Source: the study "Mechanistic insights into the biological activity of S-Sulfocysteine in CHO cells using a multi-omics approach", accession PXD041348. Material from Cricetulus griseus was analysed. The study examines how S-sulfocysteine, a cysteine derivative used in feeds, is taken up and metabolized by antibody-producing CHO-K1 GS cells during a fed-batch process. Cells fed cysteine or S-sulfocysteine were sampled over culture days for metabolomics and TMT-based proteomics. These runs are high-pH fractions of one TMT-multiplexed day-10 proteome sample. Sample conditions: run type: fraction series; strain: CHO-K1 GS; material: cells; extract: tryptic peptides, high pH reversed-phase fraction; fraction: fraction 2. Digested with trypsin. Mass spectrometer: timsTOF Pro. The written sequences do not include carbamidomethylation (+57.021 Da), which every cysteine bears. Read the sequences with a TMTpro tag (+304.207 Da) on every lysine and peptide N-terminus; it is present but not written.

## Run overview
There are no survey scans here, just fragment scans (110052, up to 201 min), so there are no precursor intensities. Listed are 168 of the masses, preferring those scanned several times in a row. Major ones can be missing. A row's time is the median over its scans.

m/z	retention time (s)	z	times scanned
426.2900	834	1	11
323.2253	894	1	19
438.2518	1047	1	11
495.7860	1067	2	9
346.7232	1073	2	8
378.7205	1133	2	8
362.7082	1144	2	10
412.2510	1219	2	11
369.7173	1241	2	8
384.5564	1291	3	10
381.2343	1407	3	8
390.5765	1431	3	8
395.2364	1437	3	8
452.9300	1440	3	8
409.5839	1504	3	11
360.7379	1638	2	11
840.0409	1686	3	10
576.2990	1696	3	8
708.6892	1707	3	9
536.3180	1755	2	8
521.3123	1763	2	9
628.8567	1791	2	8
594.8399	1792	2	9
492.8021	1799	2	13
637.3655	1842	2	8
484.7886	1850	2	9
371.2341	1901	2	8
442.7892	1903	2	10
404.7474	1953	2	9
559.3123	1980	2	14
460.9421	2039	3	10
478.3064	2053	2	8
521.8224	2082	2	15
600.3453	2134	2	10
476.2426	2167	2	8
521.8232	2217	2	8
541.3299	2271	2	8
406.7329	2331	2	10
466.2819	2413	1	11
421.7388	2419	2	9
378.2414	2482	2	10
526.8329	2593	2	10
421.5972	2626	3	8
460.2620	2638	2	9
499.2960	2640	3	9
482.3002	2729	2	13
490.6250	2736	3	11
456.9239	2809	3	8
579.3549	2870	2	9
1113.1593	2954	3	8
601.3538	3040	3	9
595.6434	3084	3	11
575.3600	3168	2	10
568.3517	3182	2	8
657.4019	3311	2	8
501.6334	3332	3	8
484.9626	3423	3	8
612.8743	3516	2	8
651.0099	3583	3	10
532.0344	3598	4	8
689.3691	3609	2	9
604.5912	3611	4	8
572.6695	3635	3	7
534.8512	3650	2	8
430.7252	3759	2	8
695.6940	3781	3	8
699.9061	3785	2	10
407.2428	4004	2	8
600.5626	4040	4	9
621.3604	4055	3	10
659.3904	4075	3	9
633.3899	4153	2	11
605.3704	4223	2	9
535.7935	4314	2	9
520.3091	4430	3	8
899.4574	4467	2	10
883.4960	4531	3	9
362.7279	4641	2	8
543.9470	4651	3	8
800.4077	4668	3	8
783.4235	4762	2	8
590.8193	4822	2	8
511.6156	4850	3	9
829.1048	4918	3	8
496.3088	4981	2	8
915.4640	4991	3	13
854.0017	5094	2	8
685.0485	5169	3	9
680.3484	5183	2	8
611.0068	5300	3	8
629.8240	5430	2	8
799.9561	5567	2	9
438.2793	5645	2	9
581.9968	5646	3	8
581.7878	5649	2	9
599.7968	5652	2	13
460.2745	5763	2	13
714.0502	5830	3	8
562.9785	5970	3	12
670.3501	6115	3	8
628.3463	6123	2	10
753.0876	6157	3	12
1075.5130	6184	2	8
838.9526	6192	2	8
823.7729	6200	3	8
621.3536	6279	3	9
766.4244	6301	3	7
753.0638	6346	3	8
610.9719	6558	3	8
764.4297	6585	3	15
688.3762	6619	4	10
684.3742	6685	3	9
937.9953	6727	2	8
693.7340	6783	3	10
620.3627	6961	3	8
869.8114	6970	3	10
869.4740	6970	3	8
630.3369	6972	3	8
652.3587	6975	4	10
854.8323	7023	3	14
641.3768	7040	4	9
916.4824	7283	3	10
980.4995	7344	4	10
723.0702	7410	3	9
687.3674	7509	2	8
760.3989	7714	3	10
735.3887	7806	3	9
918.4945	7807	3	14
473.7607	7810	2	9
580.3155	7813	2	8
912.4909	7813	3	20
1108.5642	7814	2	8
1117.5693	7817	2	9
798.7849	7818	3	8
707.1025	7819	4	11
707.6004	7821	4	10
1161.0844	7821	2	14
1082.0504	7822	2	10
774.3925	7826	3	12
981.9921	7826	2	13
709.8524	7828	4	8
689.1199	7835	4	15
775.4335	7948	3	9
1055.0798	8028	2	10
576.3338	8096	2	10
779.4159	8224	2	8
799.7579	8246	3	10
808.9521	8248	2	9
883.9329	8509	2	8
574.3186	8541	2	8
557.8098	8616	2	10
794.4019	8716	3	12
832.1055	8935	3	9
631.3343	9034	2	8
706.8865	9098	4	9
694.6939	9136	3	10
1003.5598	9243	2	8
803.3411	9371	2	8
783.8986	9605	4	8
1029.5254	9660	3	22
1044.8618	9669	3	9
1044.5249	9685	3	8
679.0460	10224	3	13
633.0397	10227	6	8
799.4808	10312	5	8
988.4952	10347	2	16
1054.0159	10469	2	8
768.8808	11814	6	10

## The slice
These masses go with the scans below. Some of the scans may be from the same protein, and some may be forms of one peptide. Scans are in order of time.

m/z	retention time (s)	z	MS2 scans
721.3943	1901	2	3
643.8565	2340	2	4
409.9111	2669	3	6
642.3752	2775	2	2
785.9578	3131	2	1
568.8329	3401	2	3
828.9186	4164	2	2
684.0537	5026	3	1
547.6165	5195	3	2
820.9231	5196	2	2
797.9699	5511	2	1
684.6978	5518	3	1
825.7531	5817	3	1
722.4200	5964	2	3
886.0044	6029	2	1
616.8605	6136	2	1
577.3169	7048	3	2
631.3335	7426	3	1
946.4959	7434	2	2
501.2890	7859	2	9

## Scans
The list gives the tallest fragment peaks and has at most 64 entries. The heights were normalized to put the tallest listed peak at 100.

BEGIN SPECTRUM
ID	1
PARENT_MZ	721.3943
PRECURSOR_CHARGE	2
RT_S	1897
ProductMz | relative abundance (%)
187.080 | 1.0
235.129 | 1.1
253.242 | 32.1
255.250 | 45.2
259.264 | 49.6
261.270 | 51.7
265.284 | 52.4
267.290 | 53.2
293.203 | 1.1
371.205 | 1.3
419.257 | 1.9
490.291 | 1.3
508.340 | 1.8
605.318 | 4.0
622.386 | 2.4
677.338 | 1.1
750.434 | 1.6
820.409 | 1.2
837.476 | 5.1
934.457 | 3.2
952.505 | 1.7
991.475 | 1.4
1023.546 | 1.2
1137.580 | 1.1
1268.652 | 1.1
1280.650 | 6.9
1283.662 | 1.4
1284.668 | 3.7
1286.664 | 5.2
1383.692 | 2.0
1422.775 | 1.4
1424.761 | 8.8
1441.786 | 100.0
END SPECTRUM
Putative peptide: NADSQNGK [probable, 90%]
Fragment matches:
ion	m/z
y2	508.340
y3	622.386
y4	750.434
y5	837.476
y6	952.505
y7	1023.546
b1	419.257
b2	490.291
b3	605.318
b5	820.409
b6	934.457
b7	991.475
p	1441.786

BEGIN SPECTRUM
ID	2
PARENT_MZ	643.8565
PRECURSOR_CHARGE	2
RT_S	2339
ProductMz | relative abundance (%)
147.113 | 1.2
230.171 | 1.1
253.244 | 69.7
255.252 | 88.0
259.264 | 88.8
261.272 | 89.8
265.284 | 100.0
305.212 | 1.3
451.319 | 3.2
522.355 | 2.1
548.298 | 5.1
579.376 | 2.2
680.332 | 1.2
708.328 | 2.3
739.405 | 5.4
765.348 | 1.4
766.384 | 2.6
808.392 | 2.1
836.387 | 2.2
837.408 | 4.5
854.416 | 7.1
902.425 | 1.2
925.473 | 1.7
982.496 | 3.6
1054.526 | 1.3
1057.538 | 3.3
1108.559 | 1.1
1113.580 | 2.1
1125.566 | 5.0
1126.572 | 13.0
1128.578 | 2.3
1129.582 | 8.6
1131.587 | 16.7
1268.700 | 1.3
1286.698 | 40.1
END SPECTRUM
Putative peptide: GADCGAK [probable, 90%]
Fragment matches:
ion	m/z
y1	451.319
y2	522.355
y3	579.376
y4	739.405
y6	925.473
b3	548.298
b4	708.328
b5	765.348
b6	836.387
y5-NH3	837.408
a4	680.332
a6	808.392
p	1286.698
tag ion	305.212

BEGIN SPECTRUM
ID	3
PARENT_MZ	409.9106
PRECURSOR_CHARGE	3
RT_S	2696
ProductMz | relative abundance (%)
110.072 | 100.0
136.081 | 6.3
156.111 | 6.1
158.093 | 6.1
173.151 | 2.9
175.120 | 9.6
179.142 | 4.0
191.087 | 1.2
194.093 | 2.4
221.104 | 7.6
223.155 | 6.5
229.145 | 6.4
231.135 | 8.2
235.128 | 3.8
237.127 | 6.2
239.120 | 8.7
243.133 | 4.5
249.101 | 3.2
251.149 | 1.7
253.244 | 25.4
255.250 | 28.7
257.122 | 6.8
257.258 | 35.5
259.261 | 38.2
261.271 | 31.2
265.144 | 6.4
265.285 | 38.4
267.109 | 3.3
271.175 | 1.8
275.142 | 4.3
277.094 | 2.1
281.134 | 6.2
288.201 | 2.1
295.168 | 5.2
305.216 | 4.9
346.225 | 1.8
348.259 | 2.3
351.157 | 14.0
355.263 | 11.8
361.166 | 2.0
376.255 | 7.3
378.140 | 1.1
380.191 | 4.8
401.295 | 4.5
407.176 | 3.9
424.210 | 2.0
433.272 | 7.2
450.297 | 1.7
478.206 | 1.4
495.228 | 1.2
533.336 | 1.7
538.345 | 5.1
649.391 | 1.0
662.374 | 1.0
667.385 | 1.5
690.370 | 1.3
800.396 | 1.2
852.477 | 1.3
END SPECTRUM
Putative peptide: AGQEHLLR [secure, 99%]
Fragment matches:
ion	m/z
y1	175.120
y2	288.201
y3	401.295
y4	538.345
y5	667.385
y7	852.477
b1	376.255
b2	433.272
b4	690.370
y1-NH3	158.093
y2-NH3	271.175
y5-H2O	649.391
a1	348.259
a3	533.336
a4	662.374
internal-EHL	380.191
H immonium	110.072
tag ion	305.216

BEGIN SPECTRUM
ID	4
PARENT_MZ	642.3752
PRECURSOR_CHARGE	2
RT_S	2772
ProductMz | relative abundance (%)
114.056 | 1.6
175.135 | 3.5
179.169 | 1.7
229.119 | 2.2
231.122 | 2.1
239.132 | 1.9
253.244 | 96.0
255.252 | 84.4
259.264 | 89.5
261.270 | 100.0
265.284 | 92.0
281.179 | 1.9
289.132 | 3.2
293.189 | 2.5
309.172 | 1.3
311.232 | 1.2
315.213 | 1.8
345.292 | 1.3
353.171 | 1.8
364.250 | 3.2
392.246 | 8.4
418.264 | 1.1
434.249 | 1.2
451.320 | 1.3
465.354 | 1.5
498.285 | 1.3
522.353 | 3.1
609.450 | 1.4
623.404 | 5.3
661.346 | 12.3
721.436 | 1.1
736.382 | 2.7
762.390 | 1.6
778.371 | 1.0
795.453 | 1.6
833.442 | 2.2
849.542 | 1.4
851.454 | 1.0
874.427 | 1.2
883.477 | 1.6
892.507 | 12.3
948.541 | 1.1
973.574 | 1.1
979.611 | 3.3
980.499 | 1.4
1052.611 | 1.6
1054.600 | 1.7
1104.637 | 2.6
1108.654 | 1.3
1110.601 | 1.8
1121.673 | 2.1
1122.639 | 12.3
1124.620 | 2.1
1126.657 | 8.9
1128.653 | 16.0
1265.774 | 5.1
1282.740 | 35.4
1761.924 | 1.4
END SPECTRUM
Putative peptide: SPGDTAK [probable, 90%]
Fragment matches:
ion	m/z
y1	451.320
y2	522.353
y3	623.404
y5	795.453
y6	892.507
b1	392.246
b4	661.346
b5	762.390
a1	364.250

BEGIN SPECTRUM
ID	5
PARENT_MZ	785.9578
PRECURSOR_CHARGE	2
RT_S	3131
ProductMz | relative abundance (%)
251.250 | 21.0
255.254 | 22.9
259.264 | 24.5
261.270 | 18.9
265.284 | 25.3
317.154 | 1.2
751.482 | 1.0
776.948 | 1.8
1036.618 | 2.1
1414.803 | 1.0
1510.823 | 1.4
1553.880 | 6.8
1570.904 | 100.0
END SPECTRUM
Putative peptide: DDATLSGKR [uncertain, 60%]; or none of these [uncertain, 40%]
Fragment matches:
ion	m/z
y4	751.482
p-H2O++	776.948
p	1570.904

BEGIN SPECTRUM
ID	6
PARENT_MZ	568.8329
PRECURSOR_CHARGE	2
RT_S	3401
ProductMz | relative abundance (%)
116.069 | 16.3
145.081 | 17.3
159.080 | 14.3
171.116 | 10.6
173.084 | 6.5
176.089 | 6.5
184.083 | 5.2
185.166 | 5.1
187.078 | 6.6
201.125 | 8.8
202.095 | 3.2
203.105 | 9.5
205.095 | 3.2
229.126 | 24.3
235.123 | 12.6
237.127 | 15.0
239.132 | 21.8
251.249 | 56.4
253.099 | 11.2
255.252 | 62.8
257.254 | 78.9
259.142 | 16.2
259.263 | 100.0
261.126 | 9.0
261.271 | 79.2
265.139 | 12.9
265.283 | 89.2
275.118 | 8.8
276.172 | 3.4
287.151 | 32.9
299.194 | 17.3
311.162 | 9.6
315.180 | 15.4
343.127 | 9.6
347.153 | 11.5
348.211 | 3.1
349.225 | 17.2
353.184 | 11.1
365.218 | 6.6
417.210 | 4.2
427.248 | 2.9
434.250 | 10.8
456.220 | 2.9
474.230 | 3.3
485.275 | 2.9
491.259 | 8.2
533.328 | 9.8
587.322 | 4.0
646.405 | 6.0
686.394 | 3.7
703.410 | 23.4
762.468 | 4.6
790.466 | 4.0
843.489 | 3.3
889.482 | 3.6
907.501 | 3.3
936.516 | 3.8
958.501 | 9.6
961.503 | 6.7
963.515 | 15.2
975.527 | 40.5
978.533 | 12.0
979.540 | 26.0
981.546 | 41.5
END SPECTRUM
Putative peptide: EVLGSATR [probable, 90%]
Fragment matches:
ion	m/z
y2	276.172
y5	491.259
y7	703.410
b1	434.250
b2	533.328
b3	646.405
b5	790.466
y2-NH3	259.142
y4-NH3	417.210
y5-NH3	474.230
y5-H2O++	237.127
y6-NH3	587.322
y7-NH3	686.394
b6-H2O	843.489
a5	762.468

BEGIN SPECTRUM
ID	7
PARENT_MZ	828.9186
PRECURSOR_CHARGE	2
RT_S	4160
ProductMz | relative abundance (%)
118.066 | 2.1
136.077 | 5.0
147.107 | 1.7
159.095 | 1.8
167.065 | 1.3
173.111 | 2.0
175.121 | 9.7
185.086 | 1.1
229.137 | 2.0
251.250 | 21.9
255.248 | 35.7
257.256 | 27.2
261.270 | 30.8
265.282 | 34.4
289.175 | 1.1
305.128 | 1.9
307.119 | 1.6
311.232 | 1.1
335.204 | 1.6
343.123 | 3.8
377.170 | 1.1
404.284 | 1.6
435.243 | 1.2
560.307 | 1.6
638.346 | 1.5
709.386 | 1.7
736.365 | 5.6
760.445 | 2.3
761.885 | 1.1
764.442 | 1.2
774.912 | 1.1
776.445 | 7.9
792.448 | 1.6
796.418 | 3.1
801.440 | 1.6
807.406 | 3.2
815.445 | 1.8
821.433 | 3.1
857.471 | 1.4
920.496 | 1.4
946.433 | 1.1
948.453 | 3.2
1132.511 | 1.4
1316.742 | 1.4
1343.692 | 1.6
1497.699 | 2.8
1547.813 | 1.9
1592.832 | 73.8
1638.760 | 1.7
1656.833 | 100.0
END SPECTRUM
Putative peptide: VSM(+15.99)APDGNGGLYR [probable, 90%]
Fragment matches:
ion	m/z
y1	175.121
y7	736.365
y9	948.453
b1	404.284
b3	638.346
b4	709.386
b6-CH4SO	857.471
b9-NH3	1132.511
p	1656.833
Y immonium	136.077

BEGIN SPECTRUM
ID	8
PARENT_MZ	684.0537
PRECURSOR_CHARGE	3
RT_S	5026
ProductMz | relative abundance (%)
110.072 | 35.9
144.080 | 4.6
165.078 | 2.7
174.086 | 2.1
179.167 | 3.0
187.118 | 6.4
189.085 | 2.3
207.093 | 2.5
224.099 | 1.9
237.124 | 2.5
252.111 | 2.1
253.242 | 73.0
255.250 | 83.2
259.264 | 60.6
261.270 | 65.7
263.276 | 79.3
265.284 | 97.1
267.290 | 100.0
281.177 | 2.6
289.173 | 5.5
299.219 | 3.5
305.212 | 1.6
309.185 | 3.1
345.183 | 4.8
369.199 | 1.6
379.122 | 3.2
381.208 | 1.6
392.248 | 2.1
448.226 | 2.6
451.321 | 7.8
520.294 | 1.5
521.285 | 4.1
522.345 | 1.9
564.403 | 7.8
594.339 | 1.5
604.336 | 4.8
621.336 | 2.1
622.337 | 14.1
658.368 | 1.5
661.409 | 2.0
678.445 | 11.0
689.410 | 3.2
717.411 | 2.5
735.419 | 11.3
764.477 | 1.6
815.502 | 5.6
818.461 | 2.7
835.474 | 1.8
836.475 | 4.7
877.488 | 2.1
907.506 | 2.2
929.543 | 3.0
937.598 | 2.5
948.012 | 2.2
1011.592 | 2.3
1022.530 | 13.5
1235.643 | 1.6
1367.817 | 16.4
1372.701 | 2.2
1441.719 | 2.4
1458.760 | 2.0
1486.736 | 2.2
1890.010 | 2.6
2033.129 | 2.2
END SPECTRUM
Putative peptide: SETITADVNHNLK [secure, 99%]
Fragment matches:
ion	m/z
y1	451.321
y2	564.403
y3	678.445
y4	815.502
y5	929.543
y9++	658.368
b1	392.248
b2	521.285
b3	622.337
b4	735.419
b5	836.475
b6	907.506
b7	1022.530
b9	1235.643
b10	1372.701
b11	1486.736
y6-NH3	1011.592
b4-H2O	717.411
b5-H2O	818.461
a3	594.339
H immonium	110.072
tag ion	305.212

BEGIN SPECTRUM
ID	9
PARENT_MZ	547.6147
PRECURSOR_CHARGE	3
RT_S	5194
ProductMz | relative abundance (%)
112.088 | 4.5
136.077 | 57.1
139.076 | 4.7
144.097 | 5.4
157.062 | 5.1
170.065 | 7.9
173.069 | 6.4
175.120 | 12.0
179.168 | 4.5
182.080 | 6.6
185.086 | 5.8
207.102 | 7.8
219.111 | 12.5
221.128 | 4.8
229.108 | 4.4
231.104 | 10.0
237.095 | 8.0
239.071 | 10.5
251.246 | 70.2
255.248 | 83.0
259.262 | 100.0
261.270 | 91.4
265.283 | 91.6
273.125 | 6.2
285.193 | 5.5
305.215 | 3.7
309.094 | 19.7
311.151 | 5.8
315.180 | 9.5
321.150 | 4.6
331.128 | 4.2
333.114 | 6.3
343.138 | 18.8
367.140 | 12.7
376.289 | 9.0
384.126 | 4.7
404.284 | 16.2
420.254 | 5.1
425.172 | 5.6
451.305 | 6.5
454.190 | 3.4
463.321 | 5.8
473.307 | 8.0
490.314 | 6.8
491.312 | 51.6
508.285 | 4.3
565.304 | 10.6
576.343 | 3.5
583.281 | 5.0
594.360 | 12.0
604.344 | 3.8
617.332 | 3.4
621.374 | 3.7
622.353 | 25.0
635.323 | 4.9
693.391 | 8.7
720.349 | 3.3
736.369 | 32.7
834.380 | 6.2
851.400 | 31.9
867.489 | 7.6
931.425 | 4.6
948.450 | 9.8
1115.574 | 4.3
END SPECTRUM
Relative to scan 7, this peptide measures about 16.00 Da lighter. The peaks in common include that scan's b1, y1, y7 and y9. Shifted by that mass: scan 7's b3 to 622.353, b4 to 693.391.
Putative peptide: VSMAPDGNGGLYR [secure, 99%]
Fragment matches:
ion	m/z
y1	175.120
y4	508.285
y5	565.304
y7	736.369
y8	851.400
y9	948.450
b1	404.284
b2	491.312
b3	622.353
b4	693.391
y2-NH3	321.150
y8-NH3	834.380
y9-NH3	931.425
b2-H2O	473.307
b3-H2O	604.344
a1	376.289
a2	463.321
a3	594.360
R-NH3 immonium	112.088
Y immonium	136.077
tag ion	305.215

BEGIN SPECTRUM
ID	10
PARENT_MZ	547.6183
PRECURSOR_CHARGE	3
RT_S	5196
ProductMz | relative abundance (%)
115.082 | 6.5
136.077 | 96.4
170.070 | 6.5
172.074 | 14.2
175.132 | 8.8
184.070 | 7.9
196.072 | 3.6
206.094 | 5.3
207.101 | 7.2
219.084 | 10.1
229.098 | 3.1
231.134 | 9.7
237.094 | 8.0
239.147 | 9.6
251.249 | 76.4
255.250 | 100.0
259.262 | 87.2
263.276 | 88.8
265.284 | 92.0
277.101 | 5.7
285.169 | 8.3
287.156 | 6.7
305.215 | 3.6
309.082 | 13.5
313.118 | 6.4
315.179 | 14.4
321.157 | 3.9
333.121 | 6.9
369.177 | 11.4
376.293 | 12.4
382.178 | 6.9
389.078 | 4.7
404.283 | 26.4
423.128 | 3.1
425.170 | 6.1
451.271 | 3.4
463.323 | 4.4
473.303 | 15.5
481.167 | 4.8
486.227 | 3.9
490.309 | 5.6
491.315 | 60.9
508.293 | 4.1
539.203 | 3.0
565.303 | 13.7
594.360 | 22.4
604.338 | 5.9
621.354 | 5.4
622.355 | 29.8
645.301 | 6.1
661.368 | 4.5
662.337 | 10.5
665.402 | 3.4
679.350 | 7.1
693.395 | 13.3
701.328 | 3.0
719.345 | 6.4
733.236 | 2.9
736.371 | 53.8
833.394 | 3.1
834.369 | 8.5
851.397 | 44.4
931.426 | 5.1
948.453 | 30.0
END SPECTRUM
Same precursor as scan 9 and at about the same time. Shared peaks include scan 9's b2, b3, b4, y4, y5, y7, y8 and y9.
Putative peptide: VSMAPDGNGGLYR [secure, 99%]
Fragment matches:
ion	m/z
y3	451.271
y4	508.293
y5	565.303
y6	679.350
y7	736.371
y8	851.397
y9	948.453
b1	404.283
b2	491.315
b3	622.355
b4	693.395
y2-NH3	321.157
y6-NH3	662.337
y7-NH3	719.345
y8-H2O	833.394
y8-NH3	834.369
y9-NH3	931.426
b2-H2O	473.303
b3-H2O	604.338
a1	376.293
a2	463.323
a3	594.360
a4	665.402
Y immonium	136.077
tag ion	305.215

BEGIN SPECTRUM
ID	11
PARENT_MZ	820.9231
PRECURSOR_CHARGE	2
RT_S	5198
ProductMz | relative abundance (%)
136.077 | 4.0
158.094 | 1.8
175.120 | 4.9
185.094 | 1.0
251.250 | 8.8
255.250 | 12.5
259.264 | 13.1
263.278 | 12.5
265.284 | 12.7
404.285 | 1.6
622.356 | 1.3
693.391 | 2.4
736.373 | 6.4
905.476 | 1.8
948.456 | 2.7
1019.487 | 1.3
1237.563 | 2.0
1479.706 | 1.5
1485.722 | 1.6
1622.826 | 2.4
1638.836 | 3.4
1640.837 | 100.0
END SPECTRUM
The same neutral mass as scan 10, in a different charge state and at about the same time. Recurring here: that scan's b1, b3, b4, y7 and y9.
Putative peptide: VSMAPDGNGGLYR [probable, 90%]
Fragment matches:
ion	m/z
y1	175.120
y7	736.373
y9	948.456
y10	1019.487
y12	1237.563
b1	404.285
b3	622.356
b4	693.391
b6	905.476
y1-NH3	158.094
p	1640.837
Y immonium	136.077

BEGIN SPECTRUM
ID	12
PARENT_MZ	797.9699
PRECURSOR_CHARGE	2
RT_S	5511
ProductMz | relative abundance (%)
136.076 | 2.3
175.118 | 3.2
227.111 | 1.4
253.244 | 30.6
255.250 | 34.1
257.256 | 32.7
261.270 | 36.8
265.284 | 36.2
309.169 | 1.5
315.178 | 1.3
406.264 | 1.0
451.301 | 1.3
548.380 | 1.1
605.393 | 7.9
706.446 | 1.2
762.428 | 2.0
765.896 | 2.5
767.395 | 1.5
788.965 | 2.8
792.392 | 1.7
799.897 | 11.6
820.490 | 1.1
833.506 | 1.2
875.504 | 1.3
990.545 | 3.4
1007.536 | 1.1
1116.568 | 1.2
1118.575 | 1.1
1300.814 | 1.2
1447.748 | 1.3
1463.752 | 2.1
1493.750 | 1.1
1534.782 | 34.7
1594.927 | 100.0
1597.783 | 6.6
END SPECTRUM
Putative peptide: TQLDLDGPK [favoured, 80%]; or none of these [outside chance, 20%]
Fragment matches:
ion	m/z
y2	548.380
y3	605.393
y5	833.506
b1	406.264
b4	762.428
b5	875.504
b6	990.545
p-H2O++	788.965
p	1594.927

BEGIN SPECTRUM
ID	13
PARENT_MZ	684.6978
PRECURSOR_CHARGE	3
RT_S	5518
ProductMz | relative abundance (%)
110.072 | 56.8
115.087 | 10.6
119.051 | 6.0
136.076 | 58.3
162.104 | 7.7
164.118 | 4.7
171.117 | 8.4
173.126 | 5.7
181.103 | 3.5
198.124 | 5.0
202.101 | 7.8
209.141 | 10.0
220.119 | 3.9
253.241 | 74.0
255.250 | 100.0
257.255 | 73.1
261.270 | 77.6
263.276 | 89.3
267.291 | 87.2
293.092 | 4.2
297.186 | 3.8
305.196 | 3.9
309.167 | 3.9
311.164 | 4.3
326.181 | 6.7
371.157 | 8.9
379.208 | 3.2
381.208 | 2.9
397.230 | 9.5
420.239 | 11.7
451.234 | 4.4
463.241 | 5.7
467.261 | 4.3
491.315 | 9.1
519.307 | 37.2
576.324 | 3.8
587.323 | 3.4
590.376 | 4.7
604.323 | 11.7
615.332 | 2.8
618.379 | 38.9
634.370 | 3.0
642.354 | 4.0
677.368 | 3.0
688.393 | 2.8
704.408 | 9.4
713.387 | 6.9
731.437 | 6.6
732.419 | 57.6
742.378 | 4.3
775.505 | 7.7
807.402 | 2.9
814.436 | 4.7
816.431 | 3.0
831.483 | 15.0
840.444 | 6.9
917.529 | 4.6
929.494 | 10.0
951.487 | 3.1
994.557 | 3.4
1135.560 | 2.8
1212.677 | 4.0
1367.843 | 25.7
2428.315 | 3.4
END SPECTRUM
Putative peptide: DVVNVYEPQLQHHVA [secure, 98%]
Fragment matches:
ion	m/z
y3	326.181
y4	463.241
y8	929.494
b1	420.239
b2	519.307
b3	618.379
b4	732.419
b5	831.483
b6	994.557
a2	491.315
a3	590.376
internal-LQH	379.208
internal-PQLQ	467.261
internal-PQLQH	604.323
H immonium	110.072
Y immonium	136.076

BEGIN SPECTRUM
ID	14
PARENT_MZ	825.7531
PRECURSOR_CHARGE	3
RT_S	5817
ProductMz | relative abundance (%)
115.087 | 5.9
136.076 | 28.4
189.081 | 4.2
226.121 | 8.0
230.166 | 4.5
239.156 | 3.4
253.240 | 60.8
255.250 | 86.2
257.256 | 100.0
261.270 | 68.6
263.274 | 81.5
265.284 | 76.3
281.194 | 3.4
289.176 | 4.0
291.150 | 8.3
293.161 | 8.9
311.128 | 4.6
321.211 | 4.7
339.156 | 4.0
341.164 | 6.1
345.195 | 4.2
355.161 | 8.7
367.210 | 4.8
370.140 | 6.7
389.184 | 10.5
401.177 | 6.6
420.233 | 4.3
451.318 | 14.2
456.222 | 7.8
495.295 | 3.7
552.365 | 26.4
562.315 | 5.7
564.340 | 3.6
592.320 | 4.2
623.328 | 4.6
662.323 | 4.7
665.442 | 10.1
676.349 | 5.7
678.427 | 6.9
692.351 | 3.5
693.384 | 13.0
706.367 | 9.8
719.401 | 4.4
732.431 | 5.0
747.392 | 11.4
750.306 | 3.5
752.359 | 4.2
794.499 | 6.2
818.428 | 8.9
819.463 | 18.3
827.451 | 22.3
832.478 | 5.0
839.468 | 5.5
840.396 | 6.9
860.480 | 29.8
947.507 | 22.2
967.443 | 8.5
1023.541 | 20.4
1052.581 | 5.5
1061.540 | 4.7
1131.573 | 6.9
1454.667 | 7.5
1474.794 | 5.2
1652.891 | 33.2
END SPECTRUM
Putative peptide: NATDLQNSGMSEEELTK [probable, 90%]
Fragment matches:
ion	m/z
y1	451.318
y2	552.365
y3	665.442
y4	794.499
y6	1052.581
b4	706.367
b5	819.463
b6	947.507
b7	1061.540
b8-NH3	1131.573

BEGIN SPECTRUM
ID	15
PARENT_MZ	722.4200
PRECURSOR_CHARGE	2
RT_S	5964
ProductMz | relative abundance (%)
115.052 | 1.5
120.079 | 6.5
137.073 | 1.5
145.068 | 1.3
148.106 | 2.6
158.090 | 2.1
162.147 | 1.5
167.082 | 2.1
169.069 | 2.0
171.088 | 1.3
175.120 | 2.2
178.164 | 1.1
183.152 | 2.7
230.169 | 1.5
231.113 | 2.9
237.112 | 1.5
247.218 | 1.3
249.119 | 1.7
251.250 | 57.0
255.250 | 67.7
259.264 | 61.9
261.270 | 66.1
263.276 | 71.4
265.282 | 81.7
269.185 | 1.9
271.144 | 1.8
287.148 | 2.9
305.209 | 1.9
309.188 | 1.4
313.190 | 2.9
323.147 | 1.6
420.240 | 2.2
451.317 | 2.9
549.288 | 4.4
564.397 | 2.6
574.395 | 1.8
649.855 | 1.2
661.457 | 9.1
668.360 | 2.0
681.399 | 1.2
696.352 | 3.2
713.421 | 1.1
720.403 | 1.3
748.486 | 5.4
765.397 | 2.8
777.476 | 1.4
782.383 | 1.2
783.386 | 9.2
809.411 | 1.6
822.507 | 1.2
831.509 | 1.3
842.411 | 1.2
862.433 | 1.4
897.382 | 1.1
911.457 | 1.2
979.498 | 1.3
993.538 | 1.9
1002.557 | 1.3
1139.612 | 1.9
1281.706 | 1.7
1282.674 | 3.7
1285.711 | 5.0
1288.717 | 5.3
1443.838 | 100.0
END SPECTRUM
Putative peptide: DEFSPLK [favoured, 65%]; or none of these [outside chance, 35%]
Fragment matches:
ion	m/z
y1	451.317
y2	564.397
y3	661.457
y4	748.486
b1	420.240
b2	549.288
b3	696.352
b4	783.386
b6	993.538
b5-H2O	862.433
a3	668.360
p-H2O++	713.421
p	1443.838
F immonium	120.079

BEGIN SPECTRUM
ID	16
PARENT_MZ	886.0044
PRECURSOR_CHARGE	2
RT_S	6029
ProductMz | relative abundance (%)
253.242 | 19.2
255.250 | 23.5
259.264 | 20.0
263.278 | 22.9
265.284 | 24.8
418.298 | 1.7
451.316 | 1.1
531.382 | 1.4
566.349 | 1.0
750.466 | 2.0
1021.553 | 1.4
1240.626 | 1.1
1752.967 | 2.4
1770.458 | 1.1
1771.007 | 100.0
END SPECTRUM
Putative peptide: not identified

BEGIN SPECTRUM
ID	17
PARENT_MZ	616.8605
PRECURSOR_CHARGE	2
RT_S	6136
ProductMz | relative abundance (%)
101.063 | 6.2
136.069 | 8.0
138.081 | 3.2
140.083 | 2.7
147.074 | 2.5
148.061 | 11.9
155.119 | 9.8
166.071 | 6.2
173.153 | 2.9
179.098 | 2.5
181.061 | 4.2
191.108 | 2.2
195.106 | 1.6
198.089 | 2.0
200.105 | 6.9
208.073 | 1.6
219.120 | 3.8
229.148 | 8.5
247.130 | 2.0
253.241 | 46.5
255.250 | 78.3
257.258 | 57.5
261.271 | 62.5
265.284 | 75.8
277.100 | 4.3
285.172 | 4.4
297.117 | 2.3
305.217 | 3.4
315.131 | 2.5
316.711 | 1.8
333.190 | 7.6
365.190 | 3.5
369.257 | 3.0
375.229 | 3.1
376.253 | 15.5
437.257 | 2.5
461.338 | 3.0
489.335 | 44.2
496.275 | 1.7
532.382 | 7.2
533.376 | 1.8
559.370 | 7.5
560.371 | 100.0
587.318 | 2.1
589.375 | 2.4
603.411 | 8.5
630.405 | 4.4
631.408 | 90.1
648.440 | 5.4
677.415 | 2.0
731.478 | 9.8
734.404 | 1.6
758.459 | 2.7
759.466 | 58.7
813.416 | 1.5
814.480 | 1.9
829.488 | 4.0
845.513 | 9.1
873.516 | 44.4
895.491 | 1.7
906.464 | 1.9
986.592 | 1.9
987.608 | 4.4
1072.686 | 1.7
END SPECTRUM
Putative peptide: ALAAQNIVE [secure, 99%]
Fragment matches:
ion	m/z
y1	148.061
y2	247.130
b1	376.253
b2	489.335
b3	560.371
b4	631.408
b5	759.466
b6	873.516
b7	986.592
a2	461.338
a3	532.382
a4	603.411
a6	845.513

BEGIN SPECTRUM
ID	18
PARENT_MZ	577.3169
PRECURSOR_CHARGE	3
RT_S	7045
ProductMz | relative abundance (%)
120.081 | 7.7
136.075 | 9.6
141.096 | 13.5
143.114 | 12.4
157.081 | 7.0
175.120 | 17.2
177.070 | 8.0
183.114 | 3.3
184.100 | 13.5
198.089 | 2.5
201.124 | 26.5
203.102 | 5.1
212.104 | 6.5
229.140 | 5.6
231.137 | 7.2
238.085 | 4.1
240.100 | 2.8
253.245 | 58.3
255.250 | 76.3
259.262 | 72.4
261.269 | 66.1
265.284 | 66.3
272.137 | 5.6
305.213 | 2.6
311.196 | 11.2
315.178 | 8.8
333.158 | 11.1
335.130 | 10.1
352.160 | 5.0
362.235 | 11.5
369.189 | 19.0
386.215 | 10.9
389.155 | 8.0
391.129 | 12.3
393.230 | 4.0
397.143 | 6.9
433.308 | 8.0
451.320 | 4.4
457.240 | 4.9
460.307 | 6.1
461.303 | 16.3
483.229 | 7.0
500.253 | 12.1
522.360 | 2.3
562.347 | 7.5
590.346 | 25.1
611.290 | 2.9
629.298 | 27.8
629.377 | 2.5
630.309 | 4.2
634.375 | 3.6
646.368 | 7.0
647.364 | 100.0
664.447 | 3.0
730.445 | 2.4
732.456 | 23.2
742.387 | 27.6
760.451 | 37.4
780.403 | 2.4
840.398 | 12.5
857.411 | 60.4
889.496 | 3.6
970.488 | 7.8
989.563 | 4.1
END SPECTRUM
Putative peptide: GVEGLIDIENPNR [secure, 99%]
Fragment matches:
ion	m/z
y1	175.120
y3	386.215
y4	500.253
y5	629.298
y6	742.387
y7	857.411
y8	970.488
b1	362.235
b2	461.303
b3	590.346
b4	647.364
b5	760.451
y2-NH3	272.137
y3-NH3	369.189
y4-NH3	483.229
y5-H2O	611.290
a2	433.308
a3	562.347
a5	732.456
tag ion	305.213

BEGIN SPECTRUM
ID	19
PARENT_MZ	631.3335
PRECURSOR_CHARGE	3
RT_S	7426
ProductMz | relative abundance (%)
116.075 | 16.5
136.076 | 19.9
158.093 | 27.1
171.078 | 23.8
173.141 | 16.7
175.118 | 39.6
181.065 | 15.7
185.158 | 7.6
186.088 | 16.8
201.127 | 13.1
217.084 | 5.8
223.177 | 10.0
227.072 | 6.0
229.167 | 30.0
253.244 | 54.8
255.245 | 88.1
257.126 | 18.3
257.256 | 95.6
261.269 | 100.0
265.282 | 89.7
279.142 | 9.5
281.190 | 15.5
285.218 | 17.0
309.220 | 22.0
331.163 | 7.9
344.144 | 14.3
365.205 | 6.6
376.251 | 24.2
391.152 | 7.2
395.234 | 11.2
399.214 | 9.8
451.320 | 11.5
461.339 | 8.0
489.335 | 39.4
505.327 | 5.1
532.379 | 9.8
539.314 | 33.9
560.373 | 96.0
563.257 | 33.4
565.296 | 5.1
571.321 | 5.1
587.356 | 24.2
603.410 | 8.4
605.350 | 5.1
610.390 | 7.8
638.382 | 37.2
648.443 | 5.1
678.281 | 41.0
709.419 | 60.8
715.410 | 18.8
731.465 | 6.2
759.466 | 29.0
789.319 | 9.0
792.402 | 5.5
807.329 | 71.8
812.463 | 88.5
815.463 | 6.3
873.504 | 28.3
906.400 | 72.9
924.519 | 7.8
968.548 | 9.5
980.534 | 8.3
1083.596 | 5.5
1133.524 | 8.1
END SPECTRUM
Relative to scan 17, the neutral mass is about 659.27 Da heavier. Recurring here: scan 17's b1, b2, b3, b5 and b6. Moved by the same mass: that scan's y1 to 807.329 (y6 here), y2 to 906.400 (y7 here).
Putative peptide: ALAAQNIVEDMEQR [secure, 99%]
Fragment matches:
ion	m/z
y1	175.118
y4	563.257
y5	678.281
y6	807.329
y7	906.400
y9	1133.524
b1	376.251
b2	489.335
b3	560.373
b5	759.466
b6	873.504
y1-NH3	158.093
y6-H2O	789.319
a2	461.339
a3	532.379
internal-VED	344.144
Apparently also in the isolation window: AYVAVDGVPQGILER (3+), giving b2 539.314, b3 638.382, b4 709.419, y6 715.410, y7 812.463, y9 968.548, b7 980.534

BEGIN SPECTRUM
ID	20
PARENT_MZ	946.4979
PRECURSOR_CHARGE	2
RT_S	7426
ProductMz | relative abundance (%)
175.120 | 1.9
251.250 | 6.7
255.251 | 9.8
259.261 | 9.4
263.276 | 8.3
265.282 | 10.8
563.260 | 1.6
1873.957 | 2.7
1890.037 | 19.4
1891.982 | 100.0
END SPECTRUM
Putative peptide: ALAAQNIVEDMEQR [uncertain, 60%]; or none of these [uncertain, 40%]
Fragment matches:
ion	m/z
y1	175.120
y4	563.260
p	1891.982

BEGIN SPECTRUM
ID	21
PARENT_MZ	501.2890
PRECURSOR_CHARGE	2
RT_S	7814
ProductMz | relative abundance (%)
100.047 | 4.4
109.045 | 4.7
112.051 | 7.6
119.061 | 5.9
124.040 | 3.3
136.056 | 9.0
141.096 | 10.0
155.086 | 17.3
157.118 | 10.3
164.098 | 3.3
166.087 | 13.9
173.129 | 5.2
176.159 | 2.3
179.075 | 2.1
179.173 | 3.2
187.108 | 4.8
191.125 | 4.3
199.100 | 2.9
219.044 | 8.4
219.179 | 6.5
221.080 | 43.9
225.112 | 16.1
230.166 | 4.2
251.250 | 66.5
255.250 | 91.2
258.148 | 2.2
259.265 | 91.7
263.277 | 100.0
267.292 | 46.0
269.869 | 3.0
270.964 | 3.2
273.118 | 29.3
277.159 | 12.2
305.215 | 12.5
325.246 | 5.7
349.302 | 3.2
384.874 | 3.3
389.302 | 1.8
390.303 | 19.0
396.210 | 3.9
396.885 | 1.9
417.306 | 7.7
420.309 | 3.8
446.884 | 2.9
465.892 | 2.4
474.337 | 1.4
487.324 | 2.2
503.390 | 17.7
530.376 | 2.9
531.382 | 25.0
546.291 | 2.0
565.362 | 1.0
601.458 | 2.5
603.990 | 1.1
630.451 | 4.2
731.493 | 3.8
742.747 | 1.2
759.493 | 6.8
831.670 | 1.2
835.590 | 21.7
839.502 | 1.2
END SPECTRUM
Putative peptide: not identified

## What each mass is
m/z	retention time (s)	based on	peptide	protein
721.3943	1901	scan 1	NADSQNGK	Uap1
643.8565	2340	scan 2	GADCGAK	Uap1
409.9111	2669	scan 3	AGQEHLLR	Uap1
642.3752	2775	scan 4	SPGDTAK	PEX19
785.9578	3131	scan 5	DDATLSGKR (uncertain)	Heat-and acid-stable phosphoprotein (A0A061I927), if the peptide is right
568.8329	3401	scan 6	EVLGSATR	Uap1
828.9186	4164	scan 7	VSM(+15.99)APDGNGGLYR	Uap1
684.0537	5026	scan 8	SETITADVNHNLK	Uap1
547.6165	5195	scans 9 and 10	VSMAPDGNGGLYR	Uap1
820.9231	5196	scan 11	VSMAPDGNGGLYR	Uap1
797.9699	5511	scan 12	TQLDLDGPK (uncertain)	Heat-and acid-stable phosphoprotein (A0A061I927), if the peptide is right
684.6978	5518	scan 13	DVVNVYEPQLQHHVA	Uap1
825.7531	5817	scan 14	NATDLQNSGMSEEELTK	PEX19
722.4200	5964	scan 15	DEFSPLK (uncertain)	Uap1, if the peptide is right
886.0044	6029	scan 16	not assigned	-
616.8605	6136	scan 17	ALAAQNIVE	Uap1
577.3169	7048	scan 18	GVEGLIDIENPNR	Heat-and acid-stable phosphoprotein (A0A061I927)
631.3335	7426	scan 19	ALAAQNIVEDMEQR	Uap1
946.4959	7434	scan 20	ALAAQNIVEDMEQR (uncertain)	Uap1, if the peptide is right
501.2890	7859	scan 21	not assigned	-

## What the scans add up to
- Scans 1, 2, 3, 6, 7, 8, 9, 10, 11, 13, 17 and 19: 9 peptides of UDP-N-acetylhexosamine pyrophosphorylase (Uap1, A0A9J7G2E2). These scans cover residues 58-65, 120-127, 261-287, 317-323, 385-399, 453-460 and 505-517 of its 567 residues. Scans 15 and 20 may belong here too.
- Scans 4 and 14: 2 peptides of Peroxisomal biogenesis factor 19 (PEX19, Q60415). These scans cover residues 54-60 and 139-155 of its 299 residues.